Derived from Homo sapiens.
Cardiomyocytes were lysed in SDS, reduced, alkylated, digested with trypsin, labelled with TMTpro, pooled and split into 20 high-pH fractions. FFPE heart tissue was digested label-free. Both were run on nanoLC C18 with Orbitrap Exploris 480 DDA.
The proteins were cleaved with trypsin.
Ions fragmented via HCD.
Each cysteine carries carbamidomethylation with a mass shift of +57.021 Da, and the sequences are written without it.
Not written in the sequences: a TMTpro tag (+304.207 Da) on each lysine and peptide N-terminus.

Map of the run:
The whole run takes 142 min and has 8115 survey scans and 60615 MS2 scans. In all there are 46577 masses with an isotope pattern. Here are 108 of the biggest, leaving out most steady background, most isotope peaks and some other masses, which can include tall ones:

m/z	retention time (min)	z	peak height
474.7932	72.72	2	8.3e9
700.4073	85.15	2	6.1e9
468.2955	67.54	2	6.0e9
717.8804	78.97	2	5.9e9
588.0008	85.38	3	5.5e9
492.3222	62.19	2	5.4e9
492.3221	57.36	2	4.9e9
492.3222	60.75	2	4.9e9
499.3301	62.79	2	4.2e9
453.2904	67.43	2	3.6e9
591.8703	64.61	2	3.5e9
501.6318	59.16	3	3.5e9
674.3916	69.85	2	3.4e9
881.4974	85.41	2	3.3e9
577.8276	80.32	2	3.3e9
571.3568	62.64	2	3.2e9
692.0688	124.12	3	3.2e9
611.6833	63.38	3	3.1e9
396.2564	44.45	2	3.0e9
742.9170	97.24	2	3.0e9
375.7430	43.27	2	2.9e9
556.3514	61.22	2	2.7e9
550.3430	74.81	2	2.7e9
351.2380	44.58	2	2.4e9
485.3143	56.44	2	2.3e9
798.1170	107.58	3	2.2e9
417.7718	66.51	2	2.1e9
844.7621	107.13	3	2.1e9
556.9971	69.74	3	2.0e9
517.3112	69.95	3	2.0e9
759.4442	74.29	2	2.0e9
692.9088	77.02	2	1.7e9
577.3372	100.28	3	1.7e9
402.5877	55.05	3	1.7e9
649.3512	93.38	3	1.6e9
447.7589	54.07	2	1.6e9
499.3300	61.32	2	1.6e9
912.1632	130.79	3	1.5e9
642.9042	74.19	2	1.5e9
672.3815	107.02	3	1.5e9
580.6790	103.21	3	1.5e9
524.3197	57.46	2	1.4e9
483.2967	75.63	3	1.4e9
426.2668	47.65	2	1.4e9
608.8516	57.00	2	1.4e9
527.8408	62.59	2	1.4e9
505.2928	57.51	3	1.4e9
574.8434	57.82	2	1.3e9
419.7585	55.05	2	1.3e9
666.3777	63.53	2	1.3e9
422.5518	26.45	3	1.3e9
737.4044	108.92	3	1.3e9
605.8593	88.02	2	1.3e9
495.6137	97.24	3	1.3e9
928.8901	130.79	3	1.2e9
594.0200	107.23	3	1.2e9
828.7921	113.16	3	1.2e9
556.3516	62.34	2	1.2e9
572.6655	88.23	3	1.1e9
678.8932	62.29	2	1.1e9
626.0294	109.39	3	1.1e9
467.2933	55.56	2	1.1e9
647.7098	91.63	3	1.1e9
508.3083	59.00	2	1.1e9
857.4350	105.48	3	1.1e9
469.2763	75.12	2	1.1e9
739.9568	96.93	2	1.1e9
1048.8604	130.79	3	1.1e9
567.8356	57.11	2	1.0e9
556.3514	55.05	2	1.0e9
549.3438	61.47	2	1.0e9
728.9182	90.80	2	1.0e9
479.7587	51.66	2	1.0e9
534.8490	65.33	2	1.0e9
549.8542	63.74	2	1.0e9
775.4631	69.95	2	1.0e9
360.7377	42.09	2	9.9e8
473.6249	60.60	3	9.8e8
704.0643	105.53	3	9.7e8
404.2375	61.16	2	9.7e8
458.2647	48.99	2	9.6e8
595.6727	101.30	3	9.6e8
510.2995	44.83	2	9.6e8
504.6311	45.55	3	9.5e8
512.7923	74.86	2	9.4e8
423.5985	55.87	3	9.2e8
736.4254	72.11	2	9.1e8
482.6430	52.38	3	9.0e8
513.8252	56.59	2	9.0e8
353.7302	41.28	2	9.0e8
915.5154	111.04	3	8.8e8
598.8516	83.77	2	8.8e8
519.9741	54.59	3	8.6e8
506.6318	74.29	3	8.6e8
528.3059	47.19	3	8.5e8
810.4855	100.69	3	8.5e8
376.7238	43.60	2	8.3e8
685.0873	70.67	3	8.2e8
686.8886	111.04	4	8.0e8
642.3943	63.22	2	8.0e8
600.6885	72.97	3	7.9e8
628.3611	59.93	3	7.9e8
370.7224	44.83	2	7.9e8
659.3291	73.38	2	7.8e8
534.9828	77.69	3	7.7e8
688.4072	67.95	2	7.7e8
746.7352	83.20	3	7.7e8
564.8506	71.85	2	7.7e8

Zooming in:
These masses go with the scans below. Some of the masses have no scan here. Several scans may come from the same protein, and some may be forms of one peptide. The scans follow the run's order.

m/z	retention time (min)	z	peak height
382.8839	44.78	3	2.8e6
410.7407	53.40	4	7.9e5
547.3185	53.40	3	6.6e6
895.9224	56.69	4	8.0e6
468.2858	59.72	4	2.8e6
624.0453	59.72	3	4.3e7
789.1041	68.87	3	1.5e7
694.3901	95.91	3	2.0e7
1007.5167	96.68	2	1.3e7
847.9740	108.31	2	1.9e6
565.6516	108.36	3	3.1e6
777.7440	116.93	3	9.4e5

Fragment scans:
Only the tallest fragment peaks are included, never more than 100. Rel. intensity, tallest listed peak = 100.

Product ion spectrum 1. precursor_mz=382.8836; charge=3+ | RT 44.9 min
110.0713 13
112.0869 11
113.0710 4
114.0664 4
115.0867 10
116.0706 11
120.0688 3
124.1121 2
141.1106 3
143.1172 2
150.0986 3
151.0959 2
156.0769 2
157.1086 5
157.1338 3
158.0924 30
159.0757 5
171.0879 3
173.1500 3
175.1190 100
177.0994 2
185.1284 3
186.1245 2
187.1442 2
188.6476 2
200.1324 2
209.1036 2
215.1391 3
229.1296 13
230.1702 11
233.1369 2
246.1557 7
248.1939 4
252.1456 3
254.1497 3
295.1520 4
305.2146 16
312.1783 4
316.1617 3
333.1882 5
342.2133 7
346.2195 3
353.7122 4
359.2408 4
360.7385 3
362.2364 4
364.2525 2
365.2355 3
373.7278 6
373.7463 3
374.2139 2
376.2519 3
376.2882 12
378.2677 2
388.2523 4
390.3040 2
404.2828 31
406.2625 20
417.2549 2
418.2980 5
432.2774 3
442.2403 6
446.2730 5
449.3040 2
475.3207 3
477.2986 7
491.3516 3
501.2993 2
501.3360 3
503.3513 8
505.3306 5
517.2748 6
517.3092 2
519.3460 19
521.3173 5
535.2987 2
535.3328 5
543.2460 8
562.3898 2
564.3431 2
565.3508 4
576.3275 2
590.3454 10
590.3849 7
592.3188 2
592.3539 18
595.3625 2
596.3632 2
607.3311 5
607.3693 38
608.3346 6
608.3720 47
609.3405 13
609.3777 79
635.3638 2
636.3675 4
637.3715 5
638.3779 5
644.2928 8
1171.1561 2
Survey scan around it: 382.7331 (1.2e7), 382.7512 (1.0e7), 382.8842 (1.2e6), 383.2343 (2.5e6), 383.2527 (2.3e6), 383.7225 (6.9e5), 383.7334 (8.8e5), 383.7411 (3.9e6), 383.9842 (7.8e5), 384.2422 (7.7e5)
Possible peptides:
1. VVTCAHR (0.65)
Source protein: Integrin alpha-6 (ITGA6, P23229), if the peptide is right
Assignments: {"110.0713": "imm(H)", "112.0869": "imm(R-17)", "157.1086": "y1-18", "158.0924": "y1-17", "175.1190": "y1", "295.1520": "y2-17", "305.2146": "tag ion", "312.1783": "y2", "376.2882": "a1", "404.2828": "b1", "503.3513": "b2", "543.2460": "y4", "644.2928": "y5"}

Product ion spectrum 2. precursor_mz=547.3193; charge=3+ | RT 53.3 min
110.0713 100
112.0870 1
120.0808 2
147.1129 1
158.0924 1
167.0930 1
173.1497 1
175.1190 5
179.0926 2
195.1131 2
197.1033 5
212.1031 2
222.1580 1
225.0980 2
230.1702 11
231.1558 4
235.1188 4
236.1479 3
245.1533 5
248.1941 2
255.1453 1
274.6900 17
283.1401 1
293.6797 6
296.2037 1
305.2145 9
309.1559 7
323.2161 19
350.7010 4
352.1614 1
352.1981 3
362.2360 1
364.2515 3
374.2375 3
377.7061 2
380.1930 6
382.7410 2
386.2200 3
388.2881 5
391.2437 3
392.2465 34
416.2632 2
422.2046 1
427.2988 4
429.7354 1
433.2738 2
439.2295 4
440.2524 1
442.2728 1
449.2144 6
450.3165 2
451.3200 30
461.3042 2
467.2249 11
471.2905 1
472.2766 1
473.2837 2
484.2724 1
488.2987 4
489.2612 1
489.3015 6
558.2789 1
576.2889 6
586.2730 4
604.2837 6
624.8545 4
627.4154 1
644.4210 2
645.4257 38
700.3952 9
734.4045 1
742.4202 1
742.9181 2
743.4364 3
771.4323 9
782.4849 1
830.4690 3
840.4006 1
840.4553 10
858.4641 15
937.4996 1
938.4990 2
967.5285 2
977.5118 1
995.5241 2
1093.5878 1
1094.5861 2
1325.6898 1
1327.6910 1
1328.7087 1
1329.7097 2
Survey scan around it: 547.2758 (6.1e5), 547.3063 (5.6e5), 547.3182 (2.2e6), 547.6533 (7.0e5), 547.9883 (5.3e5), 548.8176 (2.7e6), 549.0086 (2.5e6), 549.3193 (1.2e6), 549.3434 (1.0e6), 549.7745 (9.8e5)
Possible peptides:
1. SPPNASHPPK (0.99)
Source protein: CapZ-interacting protein (RCSD1, Q6JBY9)
Assignments: {"110.0713": "imm(H)", "195.1131": "PP internal", "197.1033": "SH-28 internal", "212.1031": "PN internal", "225.0980": "SH internal", "235.1188": "HP internal", "274.6900": "y2^2", "283.1401": "PNA internal", "305.2145": "tag ion", "309.1559": "PPN internal", "323.2161": "y3^2", "364.2515": "a1", "380.1930": "PPNA internal", "392.2465": "b1", "451.3200": "y1", "461.3042": "a2", "467.2249": "PPNAS internal", "471.2905": "b2-18", "489.2612": "b7-18^2", "489.3015": "b2", "604.2837": "PPNASH internal", "624.8545": "y9^2", "627.4154": "y3-18", "645.4257": "y3", "700.3952": "b4", "743.4364": "a5", "771.4323": "b5", "782.4849": "y4", "830.4690": "a6", "840.4553": "b6-18", "858.4641": "b6", "967.5285": "a7", "977.5118": "b7-18", "995.5241": "b7"}

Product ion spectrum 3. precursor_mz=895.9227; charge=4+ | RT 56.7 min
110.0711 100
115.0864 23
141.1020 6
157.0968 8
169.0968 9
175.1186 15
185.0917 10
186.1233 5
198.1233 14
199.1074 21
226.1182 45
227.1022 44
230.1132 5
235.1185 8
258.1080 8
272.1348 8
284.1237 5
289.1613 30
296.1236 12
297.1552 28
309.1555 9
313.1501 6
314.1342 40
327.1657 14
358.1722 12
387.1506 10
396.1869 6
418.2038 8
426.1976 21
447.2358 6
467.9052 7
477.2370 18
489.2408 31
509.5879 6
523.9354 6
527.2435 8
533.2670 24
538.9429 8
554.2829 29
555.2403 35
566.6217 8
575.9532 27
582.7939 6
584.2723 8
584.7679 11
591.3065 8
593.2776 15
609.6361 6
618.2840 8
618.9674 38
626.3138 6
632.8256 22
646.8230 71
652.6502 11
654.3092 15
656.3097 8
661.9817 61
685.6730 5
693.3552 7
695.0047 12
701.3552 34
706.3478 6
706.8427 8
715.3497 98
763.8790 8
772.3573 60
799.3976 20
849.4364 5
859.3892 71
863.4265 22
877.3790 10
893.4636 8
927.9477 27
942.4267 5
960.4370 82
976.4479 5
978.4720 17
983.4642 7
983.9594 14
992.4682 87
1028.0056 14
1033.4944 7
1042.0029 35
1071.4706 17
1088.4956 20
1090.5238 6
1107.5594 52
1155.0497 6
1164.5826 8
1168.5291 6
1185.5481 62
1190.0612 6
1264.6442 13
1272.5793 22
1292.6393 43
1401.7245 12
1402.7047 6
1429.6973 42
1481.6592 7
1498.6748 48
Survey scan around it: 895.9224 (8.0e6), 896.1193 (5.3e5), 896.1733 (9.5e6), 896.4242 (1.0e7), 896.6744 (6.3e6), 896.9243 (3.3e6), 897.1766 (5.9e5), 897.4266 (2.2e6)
Possible peptides:
1. RSSEEVDGQHPAQEEVPESPQTSGPEAENR (0.99)
Source protein: CapZ-interacting protein (RCSD1, Q6JBY9)
Assignments: {"110.0711": "imm(H)", "141.1020": "PA-28 internal", "157.0968": "SP-28 internal", "169.0968": "PA internal", "175.1186": "y1", "185.0917": "SP internal", "198.1233": "PQ-28 internal", "199.1074": "PE-28 internal", "226.1182": "PQ internal", "227.1022": "PE internal", "230.1132": "QT internal", "235.1185": "HP internal", "258.1080": "QE internal", "272.1348": "y2-17", "284.1237": "GPE internal", "289.1613": "y2", "296.1236": "PES-18 internal", "297.1552": "PAQ internal", "309.1555": "PQT-18 internal", "313.1501": "SPQ internal", "314.1342": "PES internal", "327.1657": "PQT internal", "358.1722": "y6^2", "387.1506": "QEE internal", "418.2038": "y3", "426.1976": "PAQE internal", "447.2358": "b5^2", "477.2370": "b10^3", "489.2408": "y4", "509.5879": "b11^3", "533.2670": "b12^3", "554.2829": "b7^2", "555.2403": "PAQEE internal", "575.9532": "b13^3", "582.7939": "b8^2", "584.2723": "y11-18^2", "584.7679": "y11-17^2", "593.2776": "y11^2", "618.2840": "y5", "618.9674": "b14^3", "646.8230": "b9^2", "654.3092": "PAQEEV internal", "661.9817": "b15^3", "695.0047": "b16^3", "706.3478": "b10-18^2", "706.8427": "b10-17^2", "763.8790": "b11^2", "772.3573": "y7", "799.3976": "b12^2", "859.3892": "y8", "863.4265": "b13^2", "893.4636": "b5", "927.9477": "b14^2", "942.4267": "y9-18", "960.4370": "y9", "983.4642": "b15-18^2", "983.9594": "b15-17^2", "992.4682": "b15^2", "1033.4944": "b16-17^2", "1042.0029": "b16^2", "1071.4706": "y10-17", "1088.4956": "y10", "1090.5238": "b17^2", "1107.5594": "b7", "1155.0497": "b18^2", "1164.5826": "b8", "1168.5291": "y11-17", "1185.5481": "y11", "1190.0612": "b19-17^2", "1264.6442": "a9", "1272.5793": "y12", "1292.6393": "b9", "1429.6973": "b10", "1481.6592": "y14-17", "1498.6748": "y14"}

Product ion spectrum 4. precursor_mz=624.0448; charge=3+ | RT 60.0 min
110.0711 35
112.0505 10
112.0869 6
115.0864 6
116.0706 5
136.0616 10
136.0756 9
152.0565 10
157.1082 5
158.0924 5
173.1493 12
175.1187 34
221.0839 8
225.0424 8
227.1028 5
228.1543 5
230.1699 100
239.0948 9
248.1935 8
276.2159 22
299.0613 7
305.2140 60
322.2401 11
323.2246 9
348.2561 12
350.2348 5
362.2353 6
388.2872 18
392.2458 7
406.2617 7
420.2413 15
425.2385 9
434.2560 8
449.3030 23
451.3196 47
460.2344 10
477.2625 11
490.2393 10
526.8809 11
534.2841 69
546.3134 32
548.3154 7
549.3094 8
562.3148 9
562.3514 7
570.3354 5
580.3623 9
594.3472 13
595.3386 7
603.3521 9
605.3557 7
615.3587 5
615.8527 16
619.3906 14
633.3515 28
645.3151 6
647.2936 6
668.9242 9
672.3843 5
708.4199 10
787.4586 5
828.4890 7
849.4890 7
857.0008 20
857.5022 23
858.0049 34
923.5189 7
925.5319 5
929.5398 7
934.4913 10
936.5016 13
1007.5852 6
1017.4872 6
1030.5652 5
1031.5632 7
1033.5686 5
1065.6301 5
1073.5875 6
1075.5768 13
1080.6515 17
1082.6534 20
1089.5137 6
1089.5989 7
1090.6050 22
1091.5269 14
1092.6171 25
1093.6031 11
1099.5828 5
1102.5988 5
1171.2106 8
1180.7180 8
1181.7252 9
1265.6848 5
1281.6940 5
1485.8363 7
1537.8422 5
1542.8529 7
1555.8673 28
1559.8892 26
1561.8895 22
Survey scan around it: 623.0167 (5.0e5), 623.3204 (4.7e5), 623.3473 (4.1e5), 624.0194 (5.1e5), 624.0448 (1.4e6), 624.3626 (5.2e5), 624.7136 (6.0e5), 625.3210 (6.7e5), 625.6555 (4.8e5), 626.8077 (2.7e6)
Possible peptides:
1. GGDVPKQEK (0.90)
Source protein: CapZ-interacting protein (RCSD1, Q6JBY9)
Assignments: {"305.2140": "tag ion", "362.2353": "b1", "451.3196": "y1", "534.2841": "b3", "562.3514": "y2-18", "580.3623": "y2", "605.3557": "a4", "619.3906": "y5^2", "633.3515": "b4", "668.9242": "y6^2", "708.4199": "y3"}

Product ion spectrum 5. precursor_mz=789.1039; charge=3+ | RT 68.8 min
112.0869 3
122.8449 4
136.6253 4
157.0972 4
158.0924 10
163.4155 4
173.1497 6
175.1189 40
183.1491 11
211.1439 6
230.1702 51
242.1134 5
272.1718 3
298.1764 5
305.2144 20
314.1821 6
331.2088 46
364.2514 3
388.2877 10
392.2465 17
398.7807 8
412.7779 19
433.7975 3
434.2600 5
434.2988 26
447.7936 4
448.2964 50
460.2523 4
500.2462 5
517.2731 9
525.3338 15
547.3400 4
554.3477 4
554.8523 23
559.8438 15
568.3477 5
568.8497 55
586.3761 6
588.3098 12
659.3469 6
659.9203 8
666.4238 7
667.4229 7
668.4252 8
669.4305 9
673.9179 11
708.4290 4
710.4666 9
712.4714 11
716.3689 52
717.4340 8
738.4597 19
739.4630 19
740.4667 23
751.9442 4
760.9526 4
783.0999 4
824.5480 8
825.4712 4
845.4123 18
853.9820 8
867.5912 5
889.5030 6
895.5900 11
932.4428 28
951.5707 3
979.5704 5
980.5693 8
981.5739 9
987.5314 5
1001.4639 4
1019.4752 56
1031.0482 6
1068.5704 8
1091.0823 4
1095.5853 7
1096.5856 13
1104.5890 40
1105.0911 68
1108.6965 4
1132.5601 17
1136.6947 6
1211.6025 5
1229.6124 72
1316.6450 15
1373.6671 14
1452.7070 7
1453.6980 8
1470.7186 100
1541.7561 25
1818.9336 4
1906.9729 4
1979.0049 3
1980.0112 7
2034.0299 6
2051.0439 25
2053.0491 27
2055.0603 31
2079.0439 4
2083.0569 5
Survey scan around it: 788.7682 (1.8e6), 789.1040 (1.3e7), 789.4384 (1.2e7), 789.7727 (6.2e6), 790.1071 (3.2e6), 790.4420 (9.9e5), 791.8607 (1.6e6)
Possible peptides:
1. SKAPGSPLSSEGAAGEGVR (0.99)
Source protein: CapZ-interacting protein (RCSD1, Q6JBY9)
Assignments: {"112.0869": "imm(R-17)", "157.0972": "GV internal", "158.0924": "y1-17", "175.1189": "y1", "183.1491": "PL-28 internal", "211.1439": "PL internal", "242.1134": "PGS internal", "298.1764": "SPL internal", "305.2144": "tag ion", "314.1821": "y3-17", "331.2088": "y3", "364.2514": "a1", "392.2465": "b1", "412.7779": "b2^2", "448.2964": "b3^2", "460.2523": "y4", "500.2462": "y5-17", "517.2731": "y5", "525.3338": "b5^2", "559.8438": "b6-18^2", "568.8497": "b6^2", "588.3098": "y6", "659.3469": "y7", "673.9179": "b8^2", "708.4290": "b9-18^2", "716.3689": "y8", "717.4340": "b9^2", "751.9442": "b10-18^2", "760.9526": "b10^2", "783.0999": "precursor-18^3", "824.5480": "b2", "825.4712": "b11^2", "845.4123": "y9", "853.9820": "b12^2", "867.5912": "a3", "889.5030": "b13^2", "895.5900": "b3", "932.4428": "y10", "987.5314": "y18^2", "1001.4639": "y11-18", "1019.4752": "y11", "1108.6965": "a6", "1132.5601": "y12", "1136.6947": "b6", "1211.6025": "y13-18", "1229.6124": "y13", "1316.6450": "y14", "1373.6671": "y15", "1452.7070": "y16-18", "1453.6980": "y16-17", "1470.7186": "y16", "1541.7561": "y17"}

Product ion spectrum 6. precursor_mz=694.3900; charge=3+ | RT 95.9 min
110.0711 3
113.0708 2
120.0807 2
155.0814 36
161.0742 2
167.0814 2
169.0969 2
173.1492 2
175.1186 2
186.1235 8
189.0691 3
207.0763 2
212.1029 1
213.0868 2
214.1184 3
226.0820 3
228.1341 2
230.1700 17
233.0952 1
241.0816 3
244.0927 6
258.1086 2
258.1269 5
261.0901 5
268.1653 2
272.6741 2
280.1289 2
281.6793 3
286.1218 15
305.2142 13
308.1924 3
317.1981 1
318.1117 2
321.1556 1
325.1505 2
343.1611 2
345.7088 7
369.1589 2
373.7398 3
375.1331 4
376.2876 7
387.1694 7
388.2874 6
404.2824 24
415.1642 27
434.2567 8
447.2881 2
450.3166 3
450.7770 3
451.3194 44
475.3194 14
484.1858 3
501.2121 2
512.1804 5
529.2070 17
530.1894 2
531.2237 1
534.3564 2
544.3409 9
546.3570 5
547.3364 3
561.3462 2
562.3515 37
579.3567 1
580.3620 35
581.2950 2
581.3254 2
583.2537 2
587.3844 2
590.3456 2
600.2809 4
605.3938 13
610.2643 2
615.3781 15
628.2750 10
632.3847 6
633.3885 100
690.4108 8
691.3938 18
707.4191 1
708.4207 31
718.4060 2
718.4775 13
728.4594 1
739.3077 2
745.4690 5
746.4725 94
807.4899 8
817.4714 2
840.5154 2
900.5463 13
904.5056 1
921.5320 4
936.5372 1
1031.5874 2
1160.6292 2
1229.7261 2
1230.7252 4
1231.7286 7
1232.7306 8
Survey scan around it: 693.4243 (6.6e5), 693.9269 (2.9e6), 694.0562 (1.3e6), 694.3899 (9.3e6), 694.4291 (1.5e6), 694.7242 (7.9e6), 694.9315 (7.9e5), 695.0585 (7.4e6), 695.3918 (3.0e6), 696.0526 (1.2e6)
Possible peptides:
1. VASALPGMENVQEK (0.99)
Source protein: Ras-related protein Rab-6B (RAB6B, Q9NRW1)
Assignments: {"155.0814": "PG internal", "161.0742": "GM-28 internal", "186.1235": "NV-28 internal", "189.0691": "GM internal", "214.1184": "NV internal", "226.0820": "EN-18 internal", "228.1341": "VQ internal", "233.0952": "ME-28 internal", "244.0927": "EN internal", "258.1086": "QE internal", "261.0901": "ME internal", "268.1653": "LPG internal", "281.6793": "y2-18^2", "286.1218": "PGM internal", "305.2142": "tag ion", "318.1117": "GME internal", "325.1505": "ENV-18 internal", "343.1611": "ENV internal", "345.7088": "y3-18^2", "375.1331": "MEN internal", "376.2876": "a1", "404.2824": "b1", "415.1642": "PGME internal", "451.3194": "y1", "475.3194": "b2", "529.2070": "PGMEN internal", "534.3564": "a3", "544.3409": "b3-18", "562.3515": "b3", "580.3620": "y2", "605.3938": "a4", "615.3781": "b4-18", "628.2750": "PGMENV internal", "633.3885": "b4", "690.4108": "y3-18", "691.3938": "y3-17", "708.4207": "y3", "718.4775": "a5", "728.4594": "b5-18", "746.4725": "b5", "807.4899": "y4", "900.5463": "b7", "904.5056": "y5-17", "921.5320": "y5", "1031.5874": "b8", "1160.6292": "b9"}

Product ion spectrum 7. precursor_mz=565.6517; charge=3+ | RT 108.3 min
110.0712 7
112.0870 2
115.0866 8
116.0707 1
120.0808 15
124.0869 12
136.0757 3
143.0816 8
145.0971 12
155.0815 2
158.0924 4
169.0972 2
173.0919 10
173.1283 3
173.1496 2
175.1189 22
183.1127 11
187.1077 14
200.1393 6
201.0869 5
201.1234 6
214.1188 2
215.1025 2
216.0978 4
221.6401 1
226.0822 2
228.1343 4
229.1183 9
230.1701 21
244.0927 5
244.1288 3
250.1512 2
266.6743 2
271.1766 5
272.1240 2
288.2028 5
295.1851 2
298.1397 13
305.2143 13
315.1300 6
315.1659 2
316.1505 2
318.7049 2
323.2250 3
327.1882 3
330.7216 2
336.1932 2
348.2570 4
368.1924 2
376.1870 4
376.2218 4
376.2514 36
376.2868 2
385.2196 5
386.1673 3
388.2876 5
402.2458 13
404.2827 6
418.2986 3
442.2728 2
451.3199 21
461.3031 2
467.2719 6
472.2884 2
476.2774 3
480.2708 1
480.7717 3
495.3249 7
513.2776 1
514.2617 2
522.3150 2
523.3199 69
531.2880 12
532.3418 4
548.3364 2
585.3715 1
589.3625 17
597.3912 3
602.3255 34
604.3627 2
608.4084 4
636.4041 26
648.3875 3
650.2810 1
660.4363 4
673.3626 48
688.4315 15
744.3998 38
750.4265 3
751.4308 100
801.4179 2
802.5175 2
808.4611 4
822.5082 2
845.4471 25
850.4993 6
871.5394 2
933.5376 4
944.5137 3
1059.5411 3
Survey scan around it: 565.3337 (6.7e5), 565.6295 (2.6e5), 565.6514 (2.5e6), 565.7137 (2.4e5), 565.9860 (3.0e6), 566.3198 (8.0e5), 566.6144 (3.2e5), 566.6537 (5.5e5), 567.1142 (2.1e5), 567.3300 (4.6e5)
Possible peptides:
1. AFIDVTAAAENIR (0.99)
Source protein: Integrin alpha-6 (ITGA6, P23229)
Assignments: {"112.0870": "imm(R-17)", "115.0866": "AA-28 internal", "120.0808": "imm(F)", "143.0816": "AA internal", "145.0971": "TA-28 internal", "155.0815": "TA-18 internal", "158.0924": "y1-17", "173.0919": "TA internal", "173.1283": "VT-28 internal", "175.1189": "y1", "183.1127": "VT-18 internal", "187.1077": "DV-28 internal", "200.1393": "NI-28 internal", "201.0869": "AE internal", "201.1234": "VT internal", "214.1188": "AAA internal", "215.1025": "DV internal", "216.0978": "EN-28 internal", "226.0822": "EN-18 internal", "228.1343": "NI internal", "229.1183": "ID internal", "244.0927": "EN internal", "244.1288": "TAA internal", "271.1766": "y2-17", "272.1240": "AAE internal", "288.2028": "y2", "298.1397": "DVT-18 internal", "305.2143": "tag ion", "315.1300": "AEN internal", "315.1659": "TAAA internal", "316.1505": "DVT internal", "348.2570": "a1", "376.1870": "FID internal", "376.2514": "b1", "385.2196": "y3-17", "386.1673": "AAEN internal", "402.2458": "y3", "495.3249": "a2", "513.2776": "y4-18", "514.2617": "y4-17", "523.3199": "b2", "531.2880": "y4", "602.3255": "y5", "608.4084": "a3", "636.4041": "b3", "673.3626": "y6", "744.3998": "y7", "751.4308": "b4", "822.5082": "a5", "845.4471": "y8", "850.4993": "b5", "933.5376": "b6-18", "944.5137": "y9", "1059.5411": "y10"}

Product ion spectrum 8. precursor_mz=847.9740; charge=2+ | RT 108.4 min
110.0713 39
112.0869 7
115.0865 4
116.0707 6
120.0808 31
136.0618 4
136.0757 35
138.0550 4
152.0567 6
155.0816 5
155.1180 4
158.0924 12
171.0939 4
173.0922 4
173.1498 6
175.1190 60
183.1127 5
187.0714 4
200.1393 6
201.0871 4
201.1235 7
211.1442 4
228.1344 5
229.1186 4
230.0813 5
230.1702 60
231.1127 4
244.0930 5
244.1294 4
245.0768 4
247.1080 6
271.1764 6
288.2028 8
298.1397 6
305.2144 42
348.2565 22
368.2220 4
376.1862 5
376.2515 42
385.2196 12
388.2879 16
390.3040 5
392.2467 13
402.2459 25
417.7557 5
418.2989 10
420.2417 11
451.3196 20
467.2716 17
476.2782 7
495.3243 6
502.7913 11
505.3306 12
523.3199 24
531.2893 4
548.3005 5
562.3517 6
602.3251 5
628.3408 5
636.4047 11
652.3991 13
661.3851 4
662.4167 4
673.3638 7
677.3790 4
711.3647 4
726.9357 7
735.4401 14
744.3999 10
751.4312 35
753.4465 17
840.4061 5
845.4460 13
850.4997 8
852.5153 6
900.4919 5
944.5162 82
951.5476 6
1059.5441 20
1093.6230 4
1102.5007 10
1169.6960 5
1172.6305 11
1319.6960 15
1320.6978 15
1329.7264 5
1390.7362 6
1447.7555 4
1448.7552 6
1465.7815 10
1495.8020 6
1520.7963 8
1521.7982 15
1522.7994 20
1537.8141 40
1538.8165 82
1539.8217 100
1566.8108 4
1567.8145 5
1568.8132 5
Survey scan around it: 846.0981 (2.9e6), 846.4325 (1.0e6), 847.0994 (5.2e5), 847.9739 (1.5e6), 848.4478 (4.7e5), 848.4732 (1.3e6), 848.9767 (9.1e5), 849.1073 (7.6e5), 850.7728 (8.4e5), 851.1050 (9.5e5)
The same neutral mass as scan 7, in a different charge state and at about the same time. Shared peaks include that scan's y3, y4, y5, y6, y7, y8, y9 and y10.
Possible peptides:
1. AFIDVTAAAENIR (0.99)
Source protein: Integrin alpha-6 (ITGA6, P23229)
Assignments: {"112.0869": "imm(R-17)", "120.0808": "imm(F)", "158.0924": "y1-17", "175.1190": "y1", "244.1294": "TAA internal", "271.1764": "y2-17", "288.2028": "y2", "305.2144": "tag ion", "348.2565": "a1", "376.1862": "FID internal", "376.2515": "b1", "385.2196": "y3-17", "402.2459": "y3", "495.3243": "a2", "523.3199": "b2", "531.2893": "y4", "602.3251": "y5", "636.4047": "b3", "673.3638": "y6", "744.3999": "y7", "751.4312": "b4", "845.4460": "y8", "850.4997": "b5", "944.5162": "y9", "951.5476": "b6", "1059.5441": "y10", "1093.6230": "b8", "1172.6305": "y11", "1319.6960": "y12", "1320.6978": "y12 13C"}

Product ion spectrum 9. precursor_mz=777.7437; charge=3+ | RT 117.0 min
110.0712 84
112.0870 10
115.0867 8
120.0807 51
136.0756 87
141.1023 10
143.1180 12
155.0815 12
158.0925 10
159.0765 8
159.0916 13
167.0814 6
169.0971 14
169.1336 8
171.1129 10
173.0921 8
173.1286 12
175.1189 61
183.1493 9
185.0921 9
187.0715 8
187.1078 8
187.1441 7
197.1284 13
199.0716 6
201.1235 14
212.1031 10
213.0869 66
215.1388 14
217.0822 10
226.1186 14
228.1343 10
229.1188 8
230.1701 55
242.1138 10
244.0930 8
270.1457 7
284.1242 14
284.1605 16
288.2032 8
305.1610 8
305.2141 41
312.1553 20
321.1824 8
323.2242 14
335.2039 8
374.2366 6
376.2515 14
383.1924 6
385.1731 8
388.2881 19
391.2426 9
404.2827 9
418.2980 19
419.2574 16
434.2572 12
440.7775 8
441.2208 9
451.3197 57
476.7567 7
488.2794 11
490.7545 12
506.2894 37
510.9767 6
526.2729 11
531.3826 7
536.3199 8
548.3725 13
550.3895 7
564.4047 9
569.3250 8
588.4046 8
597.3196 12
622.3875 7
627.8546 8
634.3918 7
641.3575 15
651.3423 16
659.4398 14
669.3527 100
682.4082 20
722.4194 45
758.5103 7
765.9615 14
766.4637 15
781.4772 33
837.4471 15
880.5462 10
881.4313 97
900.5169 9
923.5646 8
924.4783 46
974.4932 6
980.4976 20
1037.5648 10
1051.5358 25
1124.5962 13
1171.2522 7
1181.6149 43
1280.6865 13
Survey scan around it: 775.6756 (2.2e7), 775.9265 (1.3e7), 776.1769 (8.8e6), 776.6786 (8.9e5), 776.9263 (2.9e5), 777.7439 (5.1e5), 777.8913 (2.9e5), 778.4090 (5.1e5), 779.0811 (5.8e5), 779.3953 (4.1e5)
Possible peptides:
1. NSYPDVAVGSLSDSVTIFR (0.99)
Source protein: Integrin alpha-6 (ITGA6, P23229)
Assignments: {"112.0870": "imm(R-17)", "120.0807": "imm(F)", "136.0756": "imm(Y)", "143.1180": "VA-28 internal", "158.0925": "y1-17", "169.0971": "SV-18 internal", "171.1129": "VA internal", "173.1286": "SL-28 internal", "175.1189": "y1", "185.0921": "PD-28 internal", "187.1078": "SV internal", "187.1441": "TI-28 internal", "197.1284": "TI-18 internal", "201.1235": "SL internal", "213.0869": "PD internal", "215.1388": "TI internal", "228.1343": "AVG internal", "305.1610": "y2-17", "305.2141": "tag ion", "312.1553": "PDV internal", "383.1924": "PDVA internal", "419.2574": "b1", "488.2794": "b2-18", "506.2894": "b2", "536.3199": "y4", "641.3575": "a3", "651.3423": "b3-18", "669.3527": "b3", "722.4194": "y6", "837.4471": "y7", "881.4313": "b5", "924.4783": "y8", "980.4976": "b6", "1037.5648": "y9", "1051.5358": "b7", "1124.5962": "y10", "1181.6149": "y11", "1280.6865": "y12"}

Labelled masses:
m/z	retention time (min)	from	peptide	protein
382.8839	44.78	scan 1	VVTCAHR (uncertain)	ITGA6, if the peptide is right
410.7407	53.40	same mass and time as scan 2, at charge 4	SPPNASHPPK	RCSD1
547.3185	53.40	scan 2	SPPNASHPPK	RCSD1
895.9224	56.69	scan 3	RSSEEVDGQHPAQEEVPESPQTSGPEAENR	RCSD1
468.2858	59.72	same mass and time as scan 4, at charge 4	GGDVPKQEK	RCSD1
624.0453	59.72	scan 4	GGDVPKQEK	RCSD1
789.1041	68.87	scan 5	SKAPGSPLSSEGAAGEGVR	RCSD1
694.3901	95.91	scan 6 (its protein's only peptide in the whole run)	VASALPGMENVQEK	RAB6B (rests on one peptide)
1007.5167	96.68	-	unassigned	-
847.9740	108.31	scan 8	AFIDVTAAAENIR	ITGA6
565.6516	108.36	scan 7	AFIDVTAAAENIR	ITGA6
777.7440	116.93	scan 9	NSYPDVAVGSLSDSVTIFR	ITGA6

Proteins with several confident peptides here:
- Scans 2, 3, 4 and 5: 4 peptides of CapZ-interacting protein (RCSD1, Q6JBY9). These scans cover residues 68-77, 211-229, 266-295 and 358-366 of its 416 residues.
- Scans 7, 8 and 9: 2 peptides of Integrin alpha-6 (ITGA6, P23229). These scans cover residues 484-502 and 1016-1028 of its 1130 residues. Scan 1 may belong here too.